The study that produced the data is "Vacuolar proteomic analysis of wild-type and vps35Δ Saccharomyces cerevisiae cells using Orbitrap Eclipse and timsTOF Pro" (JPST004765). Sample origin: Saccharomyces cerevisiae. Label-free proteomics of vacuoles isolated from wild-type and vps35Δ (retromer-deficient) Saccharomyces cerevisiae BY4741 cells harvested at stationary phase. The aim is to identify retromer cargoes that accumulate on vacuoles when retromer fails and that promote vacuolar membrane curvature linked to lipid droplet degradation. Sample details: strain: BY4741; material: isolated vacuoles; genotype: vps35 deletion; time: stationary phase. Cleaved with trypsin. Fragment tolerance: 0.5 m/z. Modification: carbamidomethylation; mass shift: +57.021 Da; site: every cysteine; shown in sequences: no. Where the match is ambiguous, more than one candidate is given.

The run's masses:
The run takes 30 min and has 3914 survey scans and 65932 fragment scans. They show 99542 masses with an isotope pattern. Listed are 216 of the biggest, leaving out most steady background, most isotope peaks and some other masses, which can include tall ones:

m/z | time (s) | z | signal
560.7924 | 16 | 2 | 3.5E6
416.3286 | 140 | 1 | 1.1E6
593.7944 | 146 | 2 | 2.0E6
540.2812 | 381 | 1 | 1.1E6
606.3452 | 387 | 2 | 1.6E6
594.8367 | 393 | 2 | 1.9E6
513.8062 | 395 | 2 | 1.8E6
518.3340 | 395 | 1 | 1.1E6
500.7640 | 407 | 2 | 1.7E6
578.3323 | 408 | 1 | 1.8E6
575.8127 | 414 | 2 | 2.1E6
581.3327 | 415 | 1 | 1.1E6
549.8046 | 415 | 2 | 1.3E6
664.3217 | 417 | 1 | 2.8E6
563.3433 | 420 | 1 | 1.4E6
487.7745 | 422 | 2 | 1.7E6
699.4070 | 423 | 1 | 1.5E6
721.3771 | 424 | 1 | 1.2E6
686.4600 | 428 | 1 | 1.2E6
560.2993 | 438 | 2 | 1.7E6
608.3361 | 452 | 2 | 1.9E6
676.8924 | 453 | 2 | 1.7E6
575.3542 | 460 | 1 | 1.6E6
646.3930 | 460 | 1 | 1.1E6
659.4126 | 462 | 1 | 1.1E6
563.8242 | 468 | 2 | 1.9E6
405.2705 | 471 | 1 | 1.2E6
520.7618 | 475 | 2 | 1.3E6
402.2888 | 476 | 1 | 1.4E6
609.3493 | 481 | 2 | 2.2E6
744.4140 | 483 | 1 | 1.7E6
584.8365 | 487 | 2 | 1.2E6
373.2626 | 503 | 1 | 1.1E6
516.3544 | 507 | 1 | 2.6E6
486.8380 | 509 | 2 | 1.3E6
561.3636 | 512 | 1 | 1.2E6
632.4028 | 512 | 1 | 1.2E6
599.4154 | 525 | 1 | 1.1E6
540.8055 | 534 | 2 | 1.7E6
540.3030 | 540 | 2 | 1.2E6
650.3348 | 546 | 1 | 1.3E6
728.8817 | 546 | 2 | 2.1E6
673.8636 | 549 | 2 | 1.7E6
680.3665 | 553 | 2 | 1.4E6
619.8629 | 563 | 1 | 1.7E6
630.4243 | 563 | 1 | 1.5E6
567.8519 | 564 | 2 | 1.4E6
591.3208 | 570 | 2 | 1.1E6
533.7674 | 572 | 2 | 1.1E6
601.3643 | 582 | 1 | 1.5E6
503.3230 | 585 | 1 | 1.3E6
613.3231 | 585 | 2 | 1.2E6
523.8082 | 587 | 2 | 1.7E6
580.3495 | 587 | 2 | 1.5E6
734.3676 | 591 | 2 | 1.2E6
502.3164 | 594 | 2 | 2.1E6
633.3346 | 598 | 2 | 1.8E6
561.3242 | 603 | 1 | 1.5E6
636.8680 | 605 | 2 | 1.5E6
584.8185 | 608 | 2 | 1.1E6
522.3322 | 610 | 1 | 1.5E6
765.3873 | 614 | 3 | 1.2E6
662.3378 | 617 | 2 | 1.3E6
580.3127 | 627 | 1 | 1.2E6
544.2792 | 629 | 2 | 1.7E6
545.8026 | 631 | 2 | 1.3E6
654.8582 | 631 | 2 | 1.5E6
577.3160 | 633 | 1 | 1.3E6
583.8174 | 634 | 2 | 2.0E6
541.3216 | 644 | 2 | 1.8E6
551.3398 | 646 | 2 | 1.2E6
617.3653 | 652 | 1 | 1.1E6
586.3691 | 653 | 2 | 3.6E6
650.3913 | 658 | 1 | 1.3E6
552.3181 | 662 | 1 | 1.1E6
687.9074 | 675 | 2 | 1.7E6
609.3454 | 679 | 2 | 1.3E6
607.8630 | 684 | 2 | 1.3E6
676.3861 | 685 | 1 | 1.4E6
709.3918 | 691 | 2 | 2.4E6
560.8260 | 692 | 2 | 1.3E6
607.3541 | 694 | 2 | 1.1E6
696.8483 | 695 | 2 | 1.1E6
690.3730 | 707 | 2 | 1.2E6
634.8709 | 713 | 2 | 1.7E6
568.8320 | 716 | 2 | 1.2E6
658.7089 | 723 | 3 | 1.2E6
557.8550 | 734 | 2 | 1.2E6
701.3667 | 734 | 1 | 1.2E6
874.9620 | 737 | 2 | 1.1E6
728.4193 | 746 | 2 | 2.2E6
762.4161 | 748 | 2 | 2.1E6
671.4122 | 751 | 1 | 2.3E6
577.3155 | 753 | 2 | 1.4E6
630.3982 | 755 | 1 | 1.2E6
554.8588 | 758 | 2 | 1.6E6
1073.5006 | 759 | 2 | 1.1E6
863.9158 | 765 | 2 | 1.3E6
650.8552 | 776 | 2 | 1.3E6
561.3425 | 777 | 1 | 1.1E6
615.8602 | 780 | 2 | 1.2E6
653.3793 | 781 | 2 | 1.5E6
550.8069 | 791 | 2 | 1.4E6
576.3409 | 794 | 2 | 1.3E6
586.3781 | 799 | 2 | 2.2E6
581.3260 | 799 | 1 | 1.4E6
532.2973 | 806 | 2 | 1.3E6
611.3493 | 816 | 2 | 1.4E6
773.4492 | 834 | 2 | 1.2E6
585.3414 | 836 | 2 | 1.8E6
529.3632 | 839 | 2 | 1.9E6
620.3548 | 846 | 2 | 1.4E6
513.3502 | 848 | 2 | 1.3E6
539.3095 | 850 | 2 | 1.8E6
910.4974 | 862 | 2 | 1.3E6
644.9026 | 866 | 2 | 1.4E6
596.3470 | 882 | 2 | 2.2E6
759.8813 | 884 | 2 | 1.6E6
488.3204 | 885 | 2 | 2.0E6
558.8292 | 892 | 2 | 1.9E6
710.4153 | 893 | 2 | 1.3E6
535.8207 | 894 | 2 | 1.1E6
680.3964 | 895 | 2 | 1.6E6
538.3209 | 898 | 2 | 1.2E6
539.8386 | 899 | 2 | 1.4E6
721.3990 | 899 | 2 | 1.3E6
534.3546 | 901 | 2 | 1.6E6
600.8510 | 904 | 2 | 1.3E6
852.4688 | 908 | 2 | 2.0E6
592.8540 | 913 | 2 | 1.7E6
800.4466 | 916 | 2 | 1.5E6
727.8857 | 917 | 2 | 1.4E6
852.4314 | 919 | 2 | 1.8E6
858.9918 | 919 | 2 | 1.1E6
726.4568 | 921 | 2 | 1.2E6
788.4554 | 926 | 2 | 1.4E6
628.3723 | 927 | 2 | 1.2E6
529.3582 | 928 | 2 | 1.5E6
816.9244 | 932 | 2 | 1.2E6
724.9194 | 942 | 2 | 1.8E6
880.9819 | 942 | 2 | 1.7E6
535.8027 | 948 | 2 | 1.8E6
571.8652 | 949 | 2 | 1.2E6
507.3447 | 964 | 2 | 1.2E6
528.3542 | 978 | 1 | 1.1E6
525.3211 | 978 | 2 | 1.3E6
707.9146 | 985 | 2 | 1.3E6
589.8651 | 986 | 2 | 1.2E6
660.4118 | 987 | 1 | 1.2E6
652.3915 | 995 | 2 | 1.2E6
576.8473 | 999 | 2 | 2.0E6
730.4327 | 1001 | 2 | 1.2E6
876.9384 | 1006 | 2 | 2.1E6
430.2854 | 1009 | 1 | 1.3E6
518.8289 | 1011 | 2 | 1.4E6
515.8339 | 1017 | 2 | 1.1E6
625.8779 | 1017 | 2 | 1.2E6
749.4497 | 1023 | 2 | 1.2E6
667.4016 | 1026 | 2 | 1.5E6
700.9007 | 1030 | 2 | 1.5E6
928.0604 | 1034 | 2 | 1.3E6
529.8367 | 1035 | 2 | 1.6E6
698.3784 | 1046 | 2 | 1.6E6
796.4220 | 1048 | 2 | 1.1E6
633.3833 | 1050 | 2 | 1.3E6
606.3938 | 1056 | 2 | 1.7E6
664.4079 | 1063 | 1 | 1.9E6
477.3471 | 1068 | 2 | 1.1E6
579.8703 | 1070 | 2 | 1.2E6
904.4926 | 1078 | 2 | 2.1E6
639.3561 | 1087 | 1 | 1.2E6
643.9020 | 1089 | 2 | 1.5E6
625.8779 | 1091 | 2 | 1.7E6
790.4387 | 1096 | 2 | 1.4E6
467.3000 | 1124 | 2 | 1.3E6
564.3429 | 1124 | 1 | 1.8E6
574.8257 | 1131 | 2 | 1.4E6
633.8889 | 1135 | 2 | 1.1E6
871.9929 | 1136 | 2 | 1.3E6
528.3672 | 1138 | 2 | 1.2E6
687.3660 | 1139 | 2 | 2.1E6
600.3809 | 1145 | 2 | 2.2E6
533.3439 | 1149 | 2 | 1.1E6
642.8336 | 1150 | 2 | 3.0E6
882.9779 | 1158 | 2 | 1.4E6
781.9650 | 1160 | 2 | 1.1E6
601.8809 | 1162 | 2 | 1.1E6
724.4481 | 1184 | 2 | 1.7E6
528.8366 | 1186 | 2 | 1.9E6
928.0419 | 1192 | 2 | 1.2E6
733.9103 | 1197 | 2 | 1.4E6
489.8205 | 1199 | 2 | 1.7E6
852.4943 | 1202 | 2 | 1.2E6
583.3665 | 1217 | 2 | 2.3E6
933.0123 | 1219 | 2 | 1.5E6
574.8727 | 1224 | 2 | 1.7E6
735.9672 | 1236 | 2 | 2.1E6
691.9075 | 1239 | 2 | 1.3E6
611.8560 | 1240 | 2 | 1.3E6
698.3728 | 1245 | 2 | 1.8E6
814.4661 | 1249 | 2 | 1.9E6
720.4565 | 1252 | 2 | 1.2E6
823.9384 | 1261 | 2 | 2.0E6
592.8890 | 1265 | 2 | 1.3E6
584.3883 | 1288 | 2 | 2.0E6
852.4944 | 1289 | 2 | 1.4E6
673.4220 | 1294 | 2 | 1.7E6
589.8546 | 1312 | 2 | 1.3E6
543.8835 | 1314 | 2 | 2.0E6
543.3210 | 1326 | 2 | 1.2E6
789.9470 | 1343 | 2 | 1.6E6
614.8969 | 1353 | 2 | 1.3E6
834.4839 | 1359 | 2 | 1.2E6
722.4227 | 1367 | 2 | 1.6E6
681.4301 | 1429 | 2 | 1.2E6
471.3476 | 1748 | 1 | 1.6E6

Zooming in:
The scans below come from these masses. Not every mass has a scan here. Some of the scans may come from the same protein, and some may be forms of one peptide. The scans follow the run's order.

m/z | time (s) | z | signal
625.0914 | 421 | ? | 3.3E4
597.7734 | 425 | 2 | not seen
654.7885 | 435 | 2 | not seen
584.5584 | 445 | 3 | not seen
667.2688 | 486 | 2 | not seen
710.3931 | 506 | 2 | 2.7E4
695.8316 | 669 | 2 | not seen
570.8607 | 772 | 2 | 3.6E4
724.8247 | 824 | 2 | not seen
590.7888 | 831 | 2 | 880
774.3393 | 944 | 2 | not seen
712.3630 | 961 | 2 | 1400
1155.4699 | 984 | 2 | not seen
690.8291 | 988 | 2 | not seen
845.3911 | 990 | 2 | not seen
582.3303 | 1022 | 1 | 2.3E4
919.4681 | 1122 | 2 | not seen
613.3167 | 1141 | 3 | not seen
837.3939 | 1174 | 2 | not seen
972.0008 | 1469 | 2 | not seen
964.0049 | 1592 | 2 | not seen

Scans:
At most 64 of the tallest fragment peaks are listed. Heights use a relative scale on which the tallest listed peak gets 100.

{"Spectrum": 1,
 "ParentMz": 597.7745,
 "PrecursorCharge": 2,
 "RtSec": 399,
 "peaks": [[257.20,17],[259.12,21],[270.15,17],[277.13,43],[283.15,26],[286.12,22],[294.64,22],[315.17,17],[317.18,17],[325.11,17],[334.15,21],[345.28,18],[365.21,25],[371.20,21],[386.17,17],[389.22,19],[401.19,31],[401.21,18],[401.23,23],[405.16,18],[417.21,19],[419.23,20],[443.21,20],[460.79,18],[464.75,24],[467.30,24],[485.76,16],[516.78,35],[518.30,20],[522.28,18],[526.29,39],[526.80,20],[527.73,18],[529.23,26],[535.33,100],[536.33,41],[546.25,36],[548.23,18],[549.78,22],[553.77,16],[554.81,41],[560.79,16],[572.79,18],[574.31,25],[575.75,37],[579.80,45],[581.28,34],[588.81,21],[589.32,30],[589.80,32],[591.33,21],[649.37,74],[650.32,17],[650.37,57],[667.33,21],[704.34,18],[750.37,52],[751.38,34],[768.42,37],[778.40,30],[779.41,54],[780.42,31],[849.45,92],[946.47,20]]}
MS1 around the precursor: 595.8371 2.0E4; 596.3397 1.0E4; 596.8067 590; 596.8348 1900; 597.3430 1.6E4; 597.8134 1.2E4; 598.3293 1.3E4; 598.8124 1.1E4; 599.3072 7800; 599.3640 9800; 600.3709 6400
Putative IDs:
1) GSSNAENPYQK (toss-up)
Assigned peaks: y4 (535.33) | y7 (849.45) | y5 (649.37) | y4+i (536.33) | b6 (546.25) | y6 (778.40) | b6-NH3 (529.23) | prec-H2O^2 (588.81) | y4-NH3 or a6 (518.30) | y8-NH3 (946.47) | b5 (417.21) | y5+i (650.32) | y2-H2O (257.20)

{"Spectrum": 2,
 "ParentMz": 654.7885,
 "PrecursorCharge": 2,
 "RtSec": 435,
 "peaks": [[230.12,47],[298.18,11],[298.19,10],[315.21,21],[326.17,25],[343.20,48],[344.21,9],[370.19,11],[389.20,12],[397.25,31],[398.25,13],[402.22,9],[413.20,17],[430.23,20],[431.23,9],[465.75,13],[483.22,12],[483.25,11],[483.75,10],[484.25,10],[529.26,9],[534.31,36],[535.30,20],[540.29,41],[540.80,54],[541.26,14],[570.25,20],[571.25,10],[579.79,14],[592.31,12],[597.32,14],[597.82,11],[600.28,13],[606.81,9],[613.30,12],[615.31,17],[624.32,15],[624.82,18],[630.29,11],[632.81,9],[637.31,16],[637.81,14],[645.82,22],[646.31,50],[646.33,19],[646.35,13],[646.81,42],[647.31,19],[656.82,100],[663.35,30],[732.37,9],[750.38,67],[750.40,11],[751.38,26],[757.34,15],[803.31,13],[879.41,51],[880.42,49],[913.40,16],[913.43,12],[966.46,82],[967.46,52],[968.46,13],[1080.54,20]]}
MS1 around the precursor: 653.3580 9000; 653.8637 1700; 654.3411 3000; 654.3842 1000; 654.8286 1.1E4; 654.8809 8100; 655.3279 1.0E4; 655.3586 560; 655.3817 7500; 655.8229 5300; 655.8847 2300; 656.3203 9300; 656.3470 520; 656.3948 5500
Putative IDs:
1) DNLSESEHYSK (near certain)
Assigned peaks: y8 (966.46) | y6 (750.38) | y8+i (967.46) | y7 (879.41) | b3 (343.20) | b2 (230.12) | y9^2 (540.29) | y4 (534.31) | y3 (397.25) | y5 (663.35) | b3-NH3 (326.17) | prec-H2O^2 (645.82) | a3 (315.21) | b4 (430.23) | b4-NH3 (413.20) | b7-H2O (757.34) | y10^2 (597.32) | y8^2 (483.75) | a4 (402.22) | y6-H2O (732.37)

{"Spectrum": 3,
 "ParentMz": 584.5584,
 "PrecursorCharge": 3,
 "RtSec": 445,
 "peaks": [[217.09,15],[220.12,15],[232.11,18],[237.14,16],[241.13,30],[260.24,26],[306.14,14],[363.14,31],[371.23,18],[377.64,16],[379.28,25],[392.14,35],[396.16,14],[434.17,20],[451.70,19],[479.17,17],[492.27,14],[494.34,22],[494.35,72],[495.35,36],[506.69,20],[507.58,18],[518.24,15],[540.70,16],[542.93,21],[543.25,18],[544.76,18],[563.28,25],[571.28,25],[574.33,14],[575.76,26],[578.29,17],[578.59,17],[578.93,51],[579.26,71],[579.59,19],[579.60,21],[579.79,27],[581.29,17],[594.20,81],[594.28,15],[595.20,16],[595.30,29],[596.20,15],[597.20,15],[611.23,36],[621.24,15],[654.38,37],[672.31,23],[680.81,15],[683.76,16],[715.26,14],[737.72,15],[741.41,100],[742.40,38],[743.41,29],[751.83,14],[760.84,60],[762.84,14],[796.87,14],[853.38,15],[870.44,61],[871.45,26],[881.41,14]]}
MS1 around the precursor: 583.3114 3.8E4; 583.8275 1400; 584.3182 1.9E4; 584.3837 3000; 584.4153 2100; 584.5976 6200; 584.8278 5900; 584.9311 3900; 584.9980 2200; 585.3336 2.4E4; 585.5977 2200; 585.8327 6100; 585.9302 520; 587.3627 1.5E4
Putative IDs:
1) CACSDCQESCPHLK (near certain)
Assigned peaks: y6 (741.41) | b5 (594.20) | y4 (494.35) | y7 (870.44) | y12^2 (760.84) | prec-H2O^3 (578.93) | y6+i (742.40) | y5 (654.38) | b3 (392.14) | y7+i (871.45) | y2 (260.24) | y3-H2O (379.28) | b2 (232.11) | y6^2 (371.23) | b4 (479.17) | y11^2 (680.81)

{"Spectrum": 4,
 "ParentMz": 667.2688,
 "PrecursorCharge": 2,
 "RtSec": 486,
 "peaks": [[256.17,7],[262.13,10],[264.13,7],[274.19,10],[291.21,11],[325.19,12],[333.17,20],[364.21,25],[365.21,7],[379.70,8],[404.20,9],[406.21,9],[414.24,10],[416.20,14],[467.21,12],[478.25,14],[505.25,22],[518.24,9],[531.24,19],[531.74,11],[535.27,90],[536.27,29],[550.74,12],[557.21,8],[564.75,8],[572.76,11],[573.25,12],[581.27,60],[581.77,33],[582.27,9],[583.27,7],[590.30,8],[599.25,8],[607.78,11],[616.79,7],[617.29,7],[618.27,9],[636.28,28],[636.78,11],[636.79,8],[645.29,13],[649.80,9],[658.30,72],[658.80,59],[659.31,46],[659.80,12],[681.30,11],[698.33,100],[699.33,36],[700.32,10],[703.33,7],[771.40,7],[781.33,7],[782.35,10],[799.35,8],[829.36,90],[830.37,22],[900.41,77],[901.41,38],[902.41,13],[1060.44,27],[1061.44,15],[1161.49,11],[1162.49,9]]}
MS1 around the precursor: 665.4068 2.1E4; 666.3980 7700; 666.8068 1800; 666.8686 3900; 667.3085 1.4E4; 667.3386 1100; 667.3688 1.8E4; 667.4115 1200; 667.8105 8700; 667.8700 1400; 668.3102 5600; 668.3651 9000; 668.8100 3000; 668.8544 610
Putative IDs:
1) TATCAMYGNCGK (near certain)
Assigned peaks: y6 (698.33) | y7 (829.36) | y5 (535.27) | y8 (900.41) | prec-H2O^2 (658.30) | y10^2 (581.27) | y8+i (901.41) | y6+i (699.33) | y5+i (536.27) | b6 (636.28) | y9 (1060.44) | y3 (364.21) | y7+i (830.37) | b5 (505.25) | y9+i (1061.44) | y4 (478.25) | b4-H2O (416.20) | y10 (1161.49) | y6-NH3 (681.30) | b3 (274.19) | y10+i (1162.49) | y5-NH3 (518.24) | a4 (406.21) | b6-H2O (618.27) | b7 (799.35) | b3-H2O (256.17) | y11^2 (616.79) | a7 (771.40) | y3+i (365.21) | b7-H2O (781.33)

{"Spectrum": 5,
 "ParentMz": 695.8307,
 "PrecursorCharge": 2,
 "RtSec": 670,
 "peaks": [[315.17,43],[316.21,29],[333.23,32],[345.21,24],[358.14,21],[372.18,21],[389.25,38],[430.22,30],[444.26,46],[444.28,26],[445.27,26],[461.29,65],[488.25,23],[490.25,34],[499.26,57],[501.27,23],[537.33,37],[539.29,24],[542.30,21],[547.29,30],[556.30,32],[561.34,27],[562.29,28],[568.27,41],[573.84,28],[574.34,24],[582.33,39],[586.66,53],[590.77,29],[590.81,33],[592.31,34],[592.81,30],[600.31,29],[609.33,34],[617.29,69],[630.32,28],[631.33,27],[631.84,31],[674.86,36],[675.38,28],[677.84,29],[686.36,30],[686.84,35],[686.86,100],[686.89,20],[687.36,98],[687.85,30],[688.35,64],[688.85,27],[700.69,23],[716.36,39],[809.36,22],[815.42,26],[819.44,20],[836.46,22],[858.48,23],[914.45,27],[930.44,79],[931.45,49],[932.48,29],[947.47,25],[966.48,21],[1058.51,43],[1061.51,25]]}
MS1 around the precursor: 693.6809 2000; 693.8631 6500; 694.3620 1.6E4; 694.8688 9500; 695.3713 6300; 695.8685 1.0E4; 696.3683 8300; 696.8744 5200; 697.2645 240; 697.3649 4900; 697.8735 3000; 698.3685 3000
Putative IDs:
1) EDRSEVVDQWK (near certain)
Assigned peaks: prec-H2O^2 (686.86) | b8 (930.44) | b5 (617.29) | y3 (461.29) | b8+i (931.45) | b9 (1058.51) | y2-H2O (315.17) | b6 (716.36) | y2 (333.23) | b5-NH3 (600.31) | y9^2 (573.84) | y5 (675.38) | b7 (815.42) | y3-NH3 (444.28) | b4 (488.25)

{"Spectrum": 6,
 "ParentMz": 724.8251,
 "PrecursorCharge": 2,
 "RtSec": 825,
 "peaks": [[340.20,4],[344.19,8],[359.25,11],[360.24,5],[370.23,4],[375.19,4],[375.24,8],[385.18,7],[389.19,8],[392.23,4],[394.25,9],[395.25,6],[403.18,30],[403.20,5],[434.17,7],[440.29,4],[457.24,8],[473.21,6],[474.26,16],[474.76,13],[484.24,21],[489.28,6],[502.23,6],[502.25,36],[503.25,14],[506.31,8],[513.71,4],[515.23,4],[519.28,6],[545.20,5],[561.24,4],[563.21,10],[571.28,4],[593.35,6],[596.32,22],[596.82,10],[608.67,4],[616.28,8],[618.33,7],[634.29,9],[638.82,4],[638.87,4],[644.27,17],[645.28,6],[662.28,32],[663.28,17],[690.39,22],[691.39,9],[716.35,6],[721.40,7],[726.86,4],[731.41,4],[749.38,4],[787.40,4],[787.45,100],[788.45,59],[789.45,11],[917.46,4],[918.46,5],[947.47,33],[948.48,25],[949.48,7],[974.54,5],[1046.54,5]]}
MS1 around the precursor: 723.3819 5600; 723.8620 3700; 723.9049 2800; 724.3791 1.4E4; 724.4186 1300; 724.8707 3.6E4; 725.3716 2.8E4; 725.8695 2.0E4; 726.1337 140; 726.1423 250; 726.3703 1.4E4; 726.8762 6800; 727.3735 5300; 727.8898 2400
Putative IDs:
1) GTDEVCPPSFPSR (near certain)
Assigned peaks: y7 (787.45) | y7+i (788.45) | b5 (502.25) | y8 (947.47) | b6 (662.28) | b4 (403.18) | y8+i (948.48) | y6 (690.39) | b5-H2O (484.24) | b6-H2O (644.27) | b6+i (663.28) | a5 or y8^2 (474.26) | b5+i (503.25) | y3 (359.25) | y7^2 (394.25) | y6+i (691.39) | a6 (634.29) | y4 (506.31) | a4 (375.24) | b4-H2O (385.18) | y4-NH3 (489.28) | y5 (593.35) | b6-H2O+i (645.28) | y9 (1046.54)

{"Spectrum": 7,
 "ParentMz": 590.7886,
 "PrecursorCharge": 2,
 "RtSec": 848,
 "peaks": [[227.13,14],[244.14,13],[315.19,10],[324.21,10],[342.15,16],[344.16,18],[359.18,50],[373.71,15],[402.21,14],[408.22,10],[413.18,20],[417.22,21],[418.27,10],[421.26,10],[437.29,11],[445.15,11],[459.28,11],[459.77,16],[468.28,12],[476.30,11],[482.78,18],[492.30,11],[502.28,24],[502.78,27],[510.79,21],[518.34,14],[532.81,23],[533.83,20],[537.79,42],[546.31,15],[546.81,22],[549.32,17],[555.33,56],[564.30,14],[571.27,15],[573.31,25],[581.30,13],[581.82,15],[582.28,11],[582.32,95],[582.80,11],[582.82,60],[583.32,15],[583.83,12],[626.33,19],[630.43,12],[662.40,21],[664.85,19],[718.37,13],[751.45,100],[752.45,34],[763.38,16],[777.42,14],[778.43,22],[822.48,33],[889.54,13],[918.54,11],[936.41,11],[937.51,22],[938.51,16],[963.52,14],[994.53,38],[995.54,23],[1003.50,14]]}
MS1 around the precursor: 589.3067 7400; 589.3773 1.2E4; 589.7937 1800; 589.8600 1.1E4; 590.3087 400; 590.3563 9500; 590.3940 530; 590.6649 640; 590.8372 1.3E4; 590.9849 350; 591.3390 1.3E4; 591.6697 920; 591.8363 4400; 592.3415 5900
Putative IDs:
1) WGDAPVHSIGAA (near certain)
Assigned peaks: y8 (751.45) | y6 (555.33) | b3 (359.18) | y11 (994.53) | y8+i (752.45) | y9 (822.48) | y11+i (995.54) | y10 (937.51) | b6 (626.33) | b7 (763.38) | y10+i (938.51) | prec-H2O^2 (581.82) | a4 (402.21) | b9 (963.52) | b2 (244.14) | y5 (418.27)

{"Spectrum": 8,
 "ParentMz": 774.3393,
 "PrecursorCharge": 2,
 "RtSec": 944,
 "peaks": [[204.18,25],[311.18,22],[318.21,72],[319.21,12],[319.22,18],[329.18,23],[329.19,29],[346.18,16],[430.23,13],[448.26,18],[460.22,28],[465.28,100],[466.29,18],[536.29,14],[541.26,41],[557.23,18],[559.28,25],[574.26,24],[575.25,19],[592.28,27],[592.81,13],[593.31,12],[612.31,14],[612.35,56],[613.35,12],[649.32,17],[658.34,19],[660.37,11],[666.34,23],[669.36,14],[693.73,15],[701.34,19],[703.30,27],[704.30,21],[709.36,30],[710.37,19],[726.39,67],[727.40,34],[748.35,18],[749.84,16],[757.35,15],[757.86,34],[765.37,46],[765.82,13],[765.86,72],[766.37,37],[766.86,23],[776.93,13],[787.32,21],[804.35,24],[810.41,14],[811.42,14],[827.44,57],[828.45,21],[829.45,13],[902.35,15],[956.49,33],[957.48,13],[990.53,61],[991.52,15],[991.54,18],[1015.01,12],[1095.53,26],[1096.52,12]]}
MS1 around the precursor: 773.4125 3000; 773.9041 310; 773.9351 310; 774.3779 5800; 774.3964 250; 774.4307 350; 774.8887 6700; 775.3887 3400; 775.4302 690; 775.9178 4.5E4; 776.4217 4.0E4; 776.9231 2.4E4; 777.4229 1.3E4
Putative IDs:
1) ESFNNETNFFNGK (near certain)
Assigned peaks: y4 (465.28) | y3 (318.21) | y6 (726.39) | y7 (827.44) | y5 (612.35) | prec-H2O^2 (765.37) | y6+i (727.40) | y8 (956.49) | y6-NH3 (709.36) | b4-H2O (460.22) | b6-H2O (703.30) | b5 (592.28) | y2 (204.18) | b5-H2O (574.26) | b7-H2O (804.35) | y11^2 (666.34) | y7+i (828.45) | y4-NH3 (448.26) | y4+i (466.29) | b3-H2O (346.18) | y7-NH3 (810.41) | y8+i (957.48) | y10^2 (592.81) | y5+i (613.35)

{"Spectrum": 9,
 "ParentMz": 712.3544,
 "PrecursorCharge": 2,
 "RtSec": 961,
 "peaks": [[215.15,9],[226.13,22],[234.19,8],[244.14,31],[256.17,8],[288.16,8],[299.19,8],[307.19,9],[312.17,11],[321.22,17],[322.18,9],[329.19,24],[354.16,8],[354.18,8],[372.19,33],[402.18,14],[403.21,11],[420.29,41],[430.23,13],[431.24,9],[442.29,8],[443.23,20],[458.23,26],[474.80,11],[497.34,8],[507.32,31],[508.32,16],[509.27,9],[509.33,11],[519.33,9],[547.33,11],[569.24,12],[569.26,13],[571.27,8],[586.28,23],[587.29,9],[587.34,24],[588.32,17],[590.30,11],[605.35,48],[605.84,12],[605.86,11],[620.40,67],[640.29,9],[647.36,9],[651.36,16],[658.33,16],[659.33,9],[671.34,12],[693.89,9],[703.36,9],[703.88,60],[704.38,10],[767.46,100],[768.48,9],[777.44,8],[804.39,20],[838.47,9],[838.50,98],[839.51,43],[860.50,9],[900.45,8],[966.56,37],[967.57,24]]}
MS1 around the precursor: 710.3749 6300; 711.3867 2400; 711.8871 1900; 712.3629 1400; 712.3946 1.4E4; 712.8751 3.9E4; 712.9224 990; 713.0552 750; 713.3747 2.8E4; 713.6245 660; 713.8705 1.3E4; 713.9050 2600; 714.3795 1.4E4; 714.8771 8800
Putative IDs:
1) DVNEQAFLSVSSK (near certain)
Assigned peaks: y7 (767.46) | y8 (838.50) | y6 (620.40) | y11^2 (605.35) | y8+i (839.51) | y4 (420.29) | y9 (966.56) | y5 (507.32) | b4 (458.23) | y9+i (967.57) | b3 (329.19) | b5 (586.28) | b7 (804.39) | y3 (321.22) | a4 (430.23) | b5-NH3 (569.26) | b3-NH3 (312.17) | b2 (215.15) | b5+i (587.29) | prec-H2O^2 (703.36) | b6-NH3 (640.29) | y7+i (768.48) | y2 (234.19) | b8-NH3 (900.45)

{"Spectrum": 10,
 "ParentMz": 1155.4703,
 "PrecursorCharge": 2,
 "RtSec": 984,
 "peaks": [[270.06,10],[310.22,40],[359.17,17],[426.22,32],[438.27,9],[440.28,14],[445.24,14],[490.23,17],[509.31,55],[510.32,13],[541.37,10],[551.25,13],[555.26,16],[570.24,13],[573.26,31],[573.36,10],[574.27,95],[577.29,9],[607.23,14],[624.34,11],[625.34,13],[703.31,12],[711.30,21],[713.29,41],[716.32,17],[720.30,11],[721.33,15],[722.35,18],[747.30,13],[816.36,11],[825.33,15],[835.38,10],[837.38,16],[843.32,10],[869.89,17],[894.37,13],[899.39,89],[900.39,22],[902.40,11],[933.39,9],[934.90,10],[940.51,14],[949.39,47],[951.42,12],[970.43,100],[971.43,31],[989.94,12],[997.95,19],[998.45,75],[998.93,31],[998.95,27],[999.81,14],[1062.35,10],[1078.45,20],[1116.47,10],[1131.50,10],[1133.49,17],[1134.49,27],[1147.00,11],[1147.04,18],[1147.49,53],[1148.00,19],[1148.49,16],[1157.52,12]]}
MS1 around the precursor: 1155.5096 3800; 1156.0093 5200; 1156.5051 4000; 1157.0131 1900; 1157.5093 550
Putative IDs:
1) EWQEFNDEVYACDDAQYK (near certain)
Assigned peaks: y8 (970.43) | y7 (899.39) | y4 (509.31) | b7 (949.39) | y2 (310.22) | b3-H2O (426.22) | y8+i (971.43) | b4 (573.26) | y7+i (900.39) | b8 (1078.45) | y16^2 (997.95) | y6-NH3 (722.35) | y9 (1133.49) | b4-H2O (555.26) | y6-H2O (721.33) | y4+i (510.32) | b5-NH3 (703.31) | b5 (720.30) | y5 (624.34) | b6-H2O (816.36) | y9-NH3 (1116.47) | y3 (438.27)

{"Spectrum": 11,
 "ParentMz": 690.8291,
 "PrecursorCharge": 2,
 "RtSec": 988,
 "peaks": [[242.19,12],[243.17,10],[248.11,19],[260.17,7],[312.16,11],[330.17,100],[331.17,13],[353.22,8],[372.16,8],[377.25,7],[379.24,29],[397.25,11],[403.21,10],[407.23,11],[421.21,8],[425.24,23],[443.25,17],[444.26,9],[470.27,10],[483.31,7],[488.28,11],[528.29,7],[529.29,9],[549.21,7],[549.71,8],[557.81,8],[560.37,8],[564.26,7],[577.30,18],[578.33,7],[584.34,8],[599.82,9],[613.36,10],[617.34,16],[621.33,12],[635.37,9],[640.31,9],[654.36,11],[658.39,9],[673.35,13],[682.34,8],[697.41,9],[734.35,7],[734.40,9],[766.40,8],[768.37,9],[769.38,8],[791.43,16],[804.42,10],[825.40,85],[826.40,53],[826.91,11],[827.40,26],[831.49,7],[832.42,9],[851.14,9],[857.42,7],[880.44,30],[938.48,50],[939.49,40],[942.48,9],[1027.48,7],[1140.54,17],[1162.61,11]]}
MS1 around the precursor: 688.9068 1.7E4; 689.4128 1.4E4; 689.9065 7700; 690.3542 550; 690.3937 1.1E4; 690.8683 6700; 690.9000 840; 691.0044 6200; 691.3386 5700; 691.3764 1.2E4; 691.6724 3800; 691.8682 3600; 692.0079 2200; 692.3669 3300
Putative IDs:
1) EAEILGDEFKTE (near certain)
Assigned peaks: b3 (330.17) | y7 (825.40) | y7+i (826.40) | y8 (938.48) | b4-H2O (425.24) | b4 (443.25) | b11^2 or y11-H2O^2 (617.34) | y10-H2O (1162.61) | b3-H2O (312.16) | b6 (613.36) | y6 (768.37) | y5-H2O (635.37) | b8 (857.42) | a5 (528.29) | y3 (377.25)

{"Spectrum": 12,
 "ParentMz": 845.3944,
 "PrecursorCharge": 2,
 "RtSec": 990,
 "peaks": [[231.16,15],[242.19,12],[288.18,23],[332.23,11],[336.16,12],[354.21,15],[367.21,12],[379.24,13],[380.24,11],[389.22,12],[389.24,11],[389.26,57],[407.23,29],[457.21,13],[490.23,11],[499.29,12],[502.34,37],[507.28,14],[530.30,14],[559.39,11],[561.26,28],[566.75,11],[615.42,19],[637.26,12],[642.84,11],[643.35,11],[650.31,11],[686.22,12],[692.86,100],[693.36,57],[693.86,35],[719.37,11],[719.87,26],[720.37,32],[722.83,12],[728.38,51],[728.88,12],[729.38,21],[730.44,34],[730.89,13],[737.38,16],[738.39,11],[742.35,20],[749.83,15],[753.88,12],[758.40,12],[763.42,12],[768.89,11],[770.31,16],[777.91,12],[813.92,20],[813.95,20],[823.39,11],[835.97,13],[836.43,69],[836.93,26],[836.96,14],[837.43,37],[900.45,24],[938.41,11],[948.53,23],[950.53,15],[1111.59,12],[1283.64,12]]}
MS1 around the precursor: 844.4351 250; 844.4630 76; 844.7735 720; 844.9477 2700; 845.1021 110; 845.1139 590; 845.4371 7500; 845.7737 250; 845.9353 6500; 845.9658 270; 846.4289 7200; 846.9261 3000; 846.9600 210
Putative IDs:
1) FSATN(deam)GYAM(ox)DLIGGGAK (near certain)
Assigned peaks: y14^2 (692.86) | prec-H2O^2 (836.43) | y5 (389.26) | y15^2 (728.38) | y6 (502.34) | y8 (730.44) | b4 (407.23) | b6-H2O (561.26) | b3-H2O (288.18) | y10 (948.53) | b7 (742.35) | y7 (615.42) | a4 (379.24) | y11 (1111.59) | y13 (1283.64) | y4 (332.23)

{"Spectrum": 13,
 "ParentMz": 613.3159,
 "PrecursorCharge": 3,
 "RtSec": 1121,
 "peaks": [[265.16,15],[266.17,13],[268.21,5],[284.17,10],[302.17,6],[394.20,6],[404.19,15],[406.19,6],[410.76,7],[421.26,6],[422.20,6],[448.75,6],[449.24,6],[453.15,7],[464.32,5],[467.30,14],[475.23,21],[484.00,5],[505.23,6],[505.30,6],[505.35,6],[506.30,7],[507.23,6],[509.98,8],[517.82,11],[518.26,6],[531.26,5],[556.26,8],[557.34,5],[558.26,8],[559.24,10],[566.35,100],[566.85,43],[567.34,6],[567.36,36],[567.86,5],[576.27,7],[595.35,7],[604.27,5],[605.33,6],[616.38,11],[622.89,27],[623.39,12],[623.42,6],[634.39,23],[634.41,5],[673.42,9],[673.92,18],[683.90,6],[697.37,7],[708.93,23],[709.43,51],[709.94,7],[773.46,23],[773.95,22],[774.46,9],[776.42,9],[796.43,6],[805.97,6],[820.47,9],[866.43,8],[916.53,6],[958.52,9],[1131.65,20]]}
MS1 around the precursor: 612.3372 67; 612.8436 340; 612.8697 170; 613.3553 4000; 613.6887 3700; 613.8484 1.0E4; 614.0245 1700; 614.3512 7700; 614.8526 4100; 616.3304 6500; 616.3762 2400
Putative IDs:
1) EYEATIPTLWETTRK (near certain)
Assigned peaks: y9^2 (566.35) | y10^2 (622.89) | y12^2 or b12-H2O^2 (708.93) | y5 (634.39) | y13^2 (773.46) | b4-H2O (475.23) | y9 (1131.65) | y3 or b3-H2O (404.19) | a2 (265.16) | y7^2 (467.30) | y5-H2O (616.38) | y8^2 (517.82) | y6 (820.47) | y11^2 (673.42) | b9^2 (509.98) | b5-H2O (576.27) | y6^2 (410.76) | y4 (505.35) | b3 (422.20)

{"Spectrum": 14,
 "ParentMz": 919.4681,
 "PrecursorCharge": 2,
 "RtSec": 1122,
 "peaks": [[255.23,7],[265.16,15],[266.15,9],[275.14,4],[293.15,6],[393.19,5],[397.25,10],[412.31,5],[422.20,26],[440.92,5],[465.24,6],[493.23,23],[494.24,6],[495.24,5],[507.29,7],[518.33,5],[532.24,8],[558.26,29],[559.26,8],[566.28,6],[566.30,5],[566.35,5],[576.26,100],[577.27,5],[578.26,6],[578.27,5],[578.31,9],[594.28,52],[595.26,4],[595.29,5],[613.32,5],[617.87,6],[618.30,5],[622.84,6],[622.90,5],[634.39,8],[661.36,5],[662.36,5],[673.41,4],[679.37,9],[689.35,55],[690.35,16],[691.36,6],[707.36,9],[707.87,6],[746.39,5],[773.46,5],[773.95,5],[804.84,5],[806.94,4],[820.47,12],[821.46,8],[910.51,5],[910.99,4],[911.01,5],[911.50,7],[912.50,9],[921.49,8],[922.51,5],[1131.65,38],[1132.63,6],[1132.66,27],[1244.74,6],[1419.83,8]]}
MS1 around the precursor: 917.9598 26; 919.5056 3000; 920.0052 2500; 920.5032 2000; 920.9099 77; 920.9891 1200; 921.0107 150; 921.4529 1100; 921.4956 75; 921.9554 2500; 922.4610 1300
The same neutral mass as scan 13, in a different charge state and at about the same time. Recurring here: that scan's b3, y5, y6, y9, y10^2, y11^2 and y13^2.
Putative IDs:
1) EYEATIPTLWETTRK (near certain)
Assigned peaks: b5-H2O (576.26) | b6-H2O (689.35) | b5 (594.28) | y9 (1131.65) | b3 (422.20) | b4 (493.23) | b6-H2O+i (690.35) | a2 (265.16) | y6 (820.47) | b6 (707.36) | a6 (679.37) | y6+i (821.46) | y5 (634.39) | b4+i (494.24) | b2 (293.15) | y10^2 (622.84) | y9+i (1132.63) | y10 (1244.74) | a5 (566.28) | a4 (465.24) | y13^2 (773.46) | prec-H2O^2 (910.51) | b2-H2O (275.14) | b5+i (595.26) | y11^2 (673.41)

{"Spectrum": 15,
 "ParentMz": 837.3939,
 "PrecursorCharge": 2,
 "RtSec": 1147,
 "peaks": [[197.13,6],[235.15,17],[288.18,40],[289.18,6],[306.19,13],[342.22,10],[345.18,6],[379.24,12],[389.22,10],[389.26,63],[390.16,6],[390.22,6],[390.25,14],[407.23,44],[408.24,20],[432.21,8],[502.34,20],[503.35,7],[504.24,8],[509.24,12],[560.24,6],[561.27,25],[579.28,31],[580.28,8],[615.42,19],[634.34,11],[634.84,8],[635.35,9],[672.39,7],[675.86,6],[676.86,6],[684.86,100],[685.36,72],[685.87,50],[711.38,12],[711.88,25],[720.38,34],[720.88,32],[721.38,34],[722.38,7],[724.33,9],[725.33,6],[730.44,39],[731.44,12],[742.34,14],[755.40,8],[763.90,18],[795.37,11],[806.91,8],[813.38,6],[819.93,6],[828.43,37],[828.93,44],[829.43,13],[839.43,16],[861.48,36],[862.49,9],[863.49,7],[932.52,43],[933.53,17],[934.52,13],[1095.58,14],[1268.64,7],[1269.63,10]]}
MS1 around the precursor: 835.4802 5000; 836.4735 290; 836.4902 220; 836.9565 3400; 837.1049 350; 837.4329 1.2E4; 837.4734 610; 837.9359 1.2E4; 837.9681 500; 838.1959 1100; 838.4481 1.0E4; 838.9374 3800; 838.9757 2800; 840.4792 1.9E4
Compared with scan 12, this peptide measures about 16.00 Da lighter. Recurring here: scan 12's b4, b7, y5, y6, y7 and y8. Moved by the same mass, divided by the ion's charge: that scan's y10 to 932.52, y11 to 1095.58, y14^2 to 684.86, y15^2 to 720.38.
Putative IDs:
1) FSATN(deam)GYAMDLIGGGAK (very likely)
Assigned peaks: y14^2 (684.86) | y5 (389.26) | b4 (407.23) | y10 (932.52) | b3-H2O (288.18) | y8 (730.44) | prec-H2O^2 (828.43) | y9 (861.48) | y15^2 (720.38) | b6 (579.28) | b6-H2O (561.27) | y6 (502.34) | y7 (615.42) | y16^2 (763.90) | b2 (235.15) | y10+i (933.53) | b7 (742.34) | y11 (1095.58) | b3 (306.19) | y15-H2O^2 (711.38) | a4 (379.24) | y8+i (731.44) | y13^2 (634.34) | b8-H2O (795.37) | b7-H2O (724.33) | y9+i (862.49) | b5-H2O (504.24) | b6+i (580.28) | y6+i (503.35) | b12-NH3 (1268.64) | y14-H2O^2 (675.86) | b8 (813.38)

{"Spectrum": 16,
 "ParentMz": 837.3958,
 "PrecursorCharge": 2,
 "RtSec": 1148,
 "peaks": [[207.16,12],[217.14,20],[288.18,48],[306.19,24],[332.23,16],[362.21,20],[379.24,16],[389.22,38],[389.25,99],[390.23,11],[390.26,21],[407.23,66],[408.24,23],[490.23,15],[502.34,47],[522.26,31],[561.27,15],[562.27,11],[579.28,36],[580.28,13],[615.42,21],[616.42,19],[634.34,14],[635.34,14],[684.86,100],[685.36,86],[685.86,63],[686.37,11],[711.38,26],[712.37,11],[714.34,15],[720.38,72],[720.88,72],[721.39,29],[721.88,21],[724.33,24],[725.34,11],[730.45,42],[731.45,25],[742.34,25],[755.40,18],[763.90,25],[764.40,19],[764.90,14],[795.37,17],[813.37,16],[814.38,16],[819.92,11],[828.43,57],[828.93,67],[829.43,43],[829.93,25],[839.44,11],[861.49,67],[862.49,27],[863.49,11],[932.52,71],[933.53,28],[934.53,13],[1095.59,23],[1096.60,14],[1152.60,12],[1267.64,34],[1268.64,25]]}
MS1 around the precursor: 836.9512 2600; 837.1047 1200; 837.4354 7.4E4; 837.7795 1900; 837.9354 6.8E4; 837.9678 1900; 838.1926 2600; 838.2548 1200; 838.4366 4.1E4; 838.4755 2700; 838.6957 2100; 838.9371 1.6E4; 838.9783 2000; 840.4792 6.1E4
Same precursor as scan 15 and at about the same time. Shared peaks include that scan's y8, y9, y10, y11, y13^2, y14^2, y15^2 and y16^2.
Putative IDs:
1) FSATN(deam)GYAMDLIGGGAK (near certain)
Assigned peaks: y14^2 (684.86) | y5 (389.25) | y15^2 (720.38) | y10 (932.52) | y9 (861.49) | b4 (407.23) | prec-H2O^2 (828.43) | b3-H2O (288.18) | y6 (502.34) | y8 (730.45) | b6 (579.28) | y13 (1267.64) | b5 (522.26) | y10+i (933.53) | y9+i (862.49) | b7 (742.34) | y16^2 (763.90) | y13+i (1268.64) | y8+i (731.45) | b7-H2O (724.33) | b3 (306.19) | b4+i (408.24) | y11 (1095.59) | y7 (615.42) | b2-H2O (217.14) | b8-H2O (795.37) | y4 (332.23) | b8 (813.37) | a4 (379.24) | b6-H2O (561.27) | a7 (714.34) | y13^2 (634.34) | y11+i (1096.60) | b6+i (580.28) | a2 (207.16) | y12 (1152.60) | y5+i (390.23)

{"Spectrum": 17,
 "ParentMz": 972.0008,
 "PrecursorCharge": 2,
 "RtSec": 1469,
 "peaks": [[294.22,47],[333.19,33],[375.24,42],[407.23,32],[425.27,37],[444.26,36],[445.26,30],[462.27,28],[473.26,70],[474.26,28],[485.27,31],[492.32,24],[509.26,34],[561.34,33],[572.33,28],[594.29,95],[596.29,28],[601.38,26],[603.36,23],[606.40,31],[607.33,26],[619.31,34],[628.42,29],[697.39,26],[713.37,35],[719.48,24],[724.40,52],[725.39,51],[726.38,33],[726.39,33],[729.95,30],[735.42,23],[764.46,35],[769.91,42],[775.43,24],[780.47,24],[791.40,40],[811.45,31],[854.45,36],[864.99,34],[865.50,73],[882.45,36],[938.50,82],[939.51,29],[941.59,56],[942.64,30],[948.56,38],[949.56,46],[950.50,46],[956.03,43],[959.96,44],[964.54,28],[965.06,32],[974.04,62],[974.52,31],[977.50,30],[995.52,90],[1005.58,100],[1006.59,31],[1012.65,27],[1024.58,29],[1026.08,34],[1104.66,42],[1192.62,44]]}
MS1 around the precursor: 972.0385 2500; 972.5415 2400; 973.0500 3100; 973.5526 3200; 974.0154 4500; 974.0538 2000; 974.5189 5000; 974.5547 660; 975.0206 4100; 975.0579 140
Putative IDs:
1) DVYSFLNVGPPVYM(ox)VVK (very likely)
Assigned peaks: y9 (1005.58) | b5-H2O (594.29) | b9 (995.52) | b8 (938.50) | y10 (1104.66) | y8 (948.56) | y15^2 (864.99) | y9+i (1006.59) | b9-H2O (977.50) | b8+i (939.51) | a6 (697.39) | y4 (492.32)

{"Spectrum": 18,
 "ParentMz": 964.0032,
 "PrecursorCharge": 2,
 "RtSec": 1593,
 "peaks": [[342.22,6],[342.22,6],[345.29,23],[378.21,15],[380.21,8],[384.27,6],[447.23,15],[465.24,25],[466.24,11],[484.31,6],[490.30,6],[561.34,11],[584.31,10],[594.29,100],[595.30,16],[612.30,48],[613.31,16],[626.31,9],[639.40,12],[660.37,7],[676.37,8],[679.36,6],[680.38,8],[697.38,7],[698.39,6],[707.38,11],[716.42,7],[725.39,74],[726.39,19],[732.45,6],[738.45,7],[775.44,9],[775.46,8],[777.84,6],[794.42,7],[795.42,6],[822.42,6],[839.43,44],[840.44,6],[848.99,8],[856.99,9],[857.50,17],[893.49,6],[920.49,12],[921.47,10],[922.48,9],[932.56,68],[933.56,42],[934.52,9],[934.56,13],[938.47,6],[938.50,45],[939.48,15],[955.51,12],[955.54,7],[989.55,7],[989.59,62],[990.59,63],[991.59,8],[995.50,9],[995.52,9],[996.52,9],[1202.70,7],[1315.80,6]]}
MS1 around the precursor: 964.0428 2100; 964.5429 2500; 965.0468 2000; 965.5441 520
Compared with scan 17, the neutral mass is about 16.00 Da lighter. The peaks in common include that scan's b8 and b9. Shifted by that mass, divided by the ion's charge: that scan's y8 to 932.56, y9 to 989.59, y15^2 to 856.99.
Putative IDs:
1) DVYSFLNVGPPVYMVVK (near certain)
Assigned peaks: b5-H2O (594.29) | b6 (725.39) | y8 (932.56) | y9 (989.59) | b5 (612.30) | b8 (938.50) | b7 (839.43) | y8+i (933.56) | b4 (465.24) | y3 (345.29) | b6+i (726.39) | b5+i (613.31) | b5-H2O+i (595.30) | b3 (378.21) | b4-H2O (447.23) | b8+i (939.48) | y5 (639.40) | b8-H2O (920.49) | b6-H2O (707.38) | a5 (584.31) | b9 (995.52) | y15^2 (856.99) | y14^2 (775.44) | y6 (738.45) | y11 (1202.70) | a6 (697.38) | y12 (1315.80) | b7-NH3 (822.42) | b7+i (840.44)

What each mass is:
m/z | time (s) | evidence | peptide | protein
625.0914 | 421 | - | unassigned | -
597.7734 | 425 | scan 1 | GSSNAENPYQK (only a guess) | SPT16, if the peptide is right
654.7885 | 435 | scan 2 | DNLSESEHYSK | LAM1
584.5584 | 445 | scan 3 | CACSDCQESCPHLK | NCR1
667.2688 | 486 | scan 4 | TATCAMYGNCGK | NCR1
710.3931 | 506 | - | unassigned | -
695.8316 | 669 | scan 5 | EDRSEVVDQWK | CLC1
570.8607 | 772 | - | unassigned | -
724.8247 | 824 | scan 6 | GTDEVCPPSFPSR | NCR1
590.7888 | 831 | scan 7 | WGDAPVHSIGAA | KTR1
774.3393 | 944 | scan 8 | ESFNNETNFFNGK | NCR1
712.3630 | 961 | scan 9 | DVNEQAFLSVSSK | SPT16
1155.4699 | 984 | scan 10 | EWQEFNDEVYACDDAQYK | NCR1
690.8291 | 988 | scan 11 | EAEILGDEFKTE | CLC1
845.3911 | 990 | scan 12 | FSATN(deam)GYAM(ox)DLIGGGAK | NCR1
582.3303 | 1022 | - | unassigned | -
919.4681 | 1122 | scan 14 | EYEATIPTLWETTRK | KTR1
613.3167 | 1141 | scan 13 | EYEATIPTLWETTRK | KTR1
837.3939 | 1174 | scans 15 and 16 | FSATN(deam)GYAMDLIGGGAK | NCR1
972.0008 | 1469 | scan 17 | DVYSFLNVGPPVYM(ox)VVK | NCR1
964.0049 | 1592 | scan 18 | DVYSFLNVGPPVYMVVK | NCR1

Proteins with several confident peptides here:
- Scans 3, 4, 6, 8, 10, 12, 15, 16, 17 and 18: 7 peptides of NPC intracellular sterol transporter 1-related protein 1 (NCR1, Q12200). These scans cover residues 20-31, 161-177, 212-243, 310-322, 792-808 and 874-886 of its 1170 residues.
- Scans 5 and 11: 2 peptides of Clathrin light chain (CLC1, P17891). These scans cover residues 31-42 and 115-125 of its 233 residues.
- Scans 7, 13 and 14: 2 peptides of Alpha-1,2 mannosyltransferase KTR1 (KTR1, P27810). These scans cover residues 230-244 and 310-321 of its 393 residues.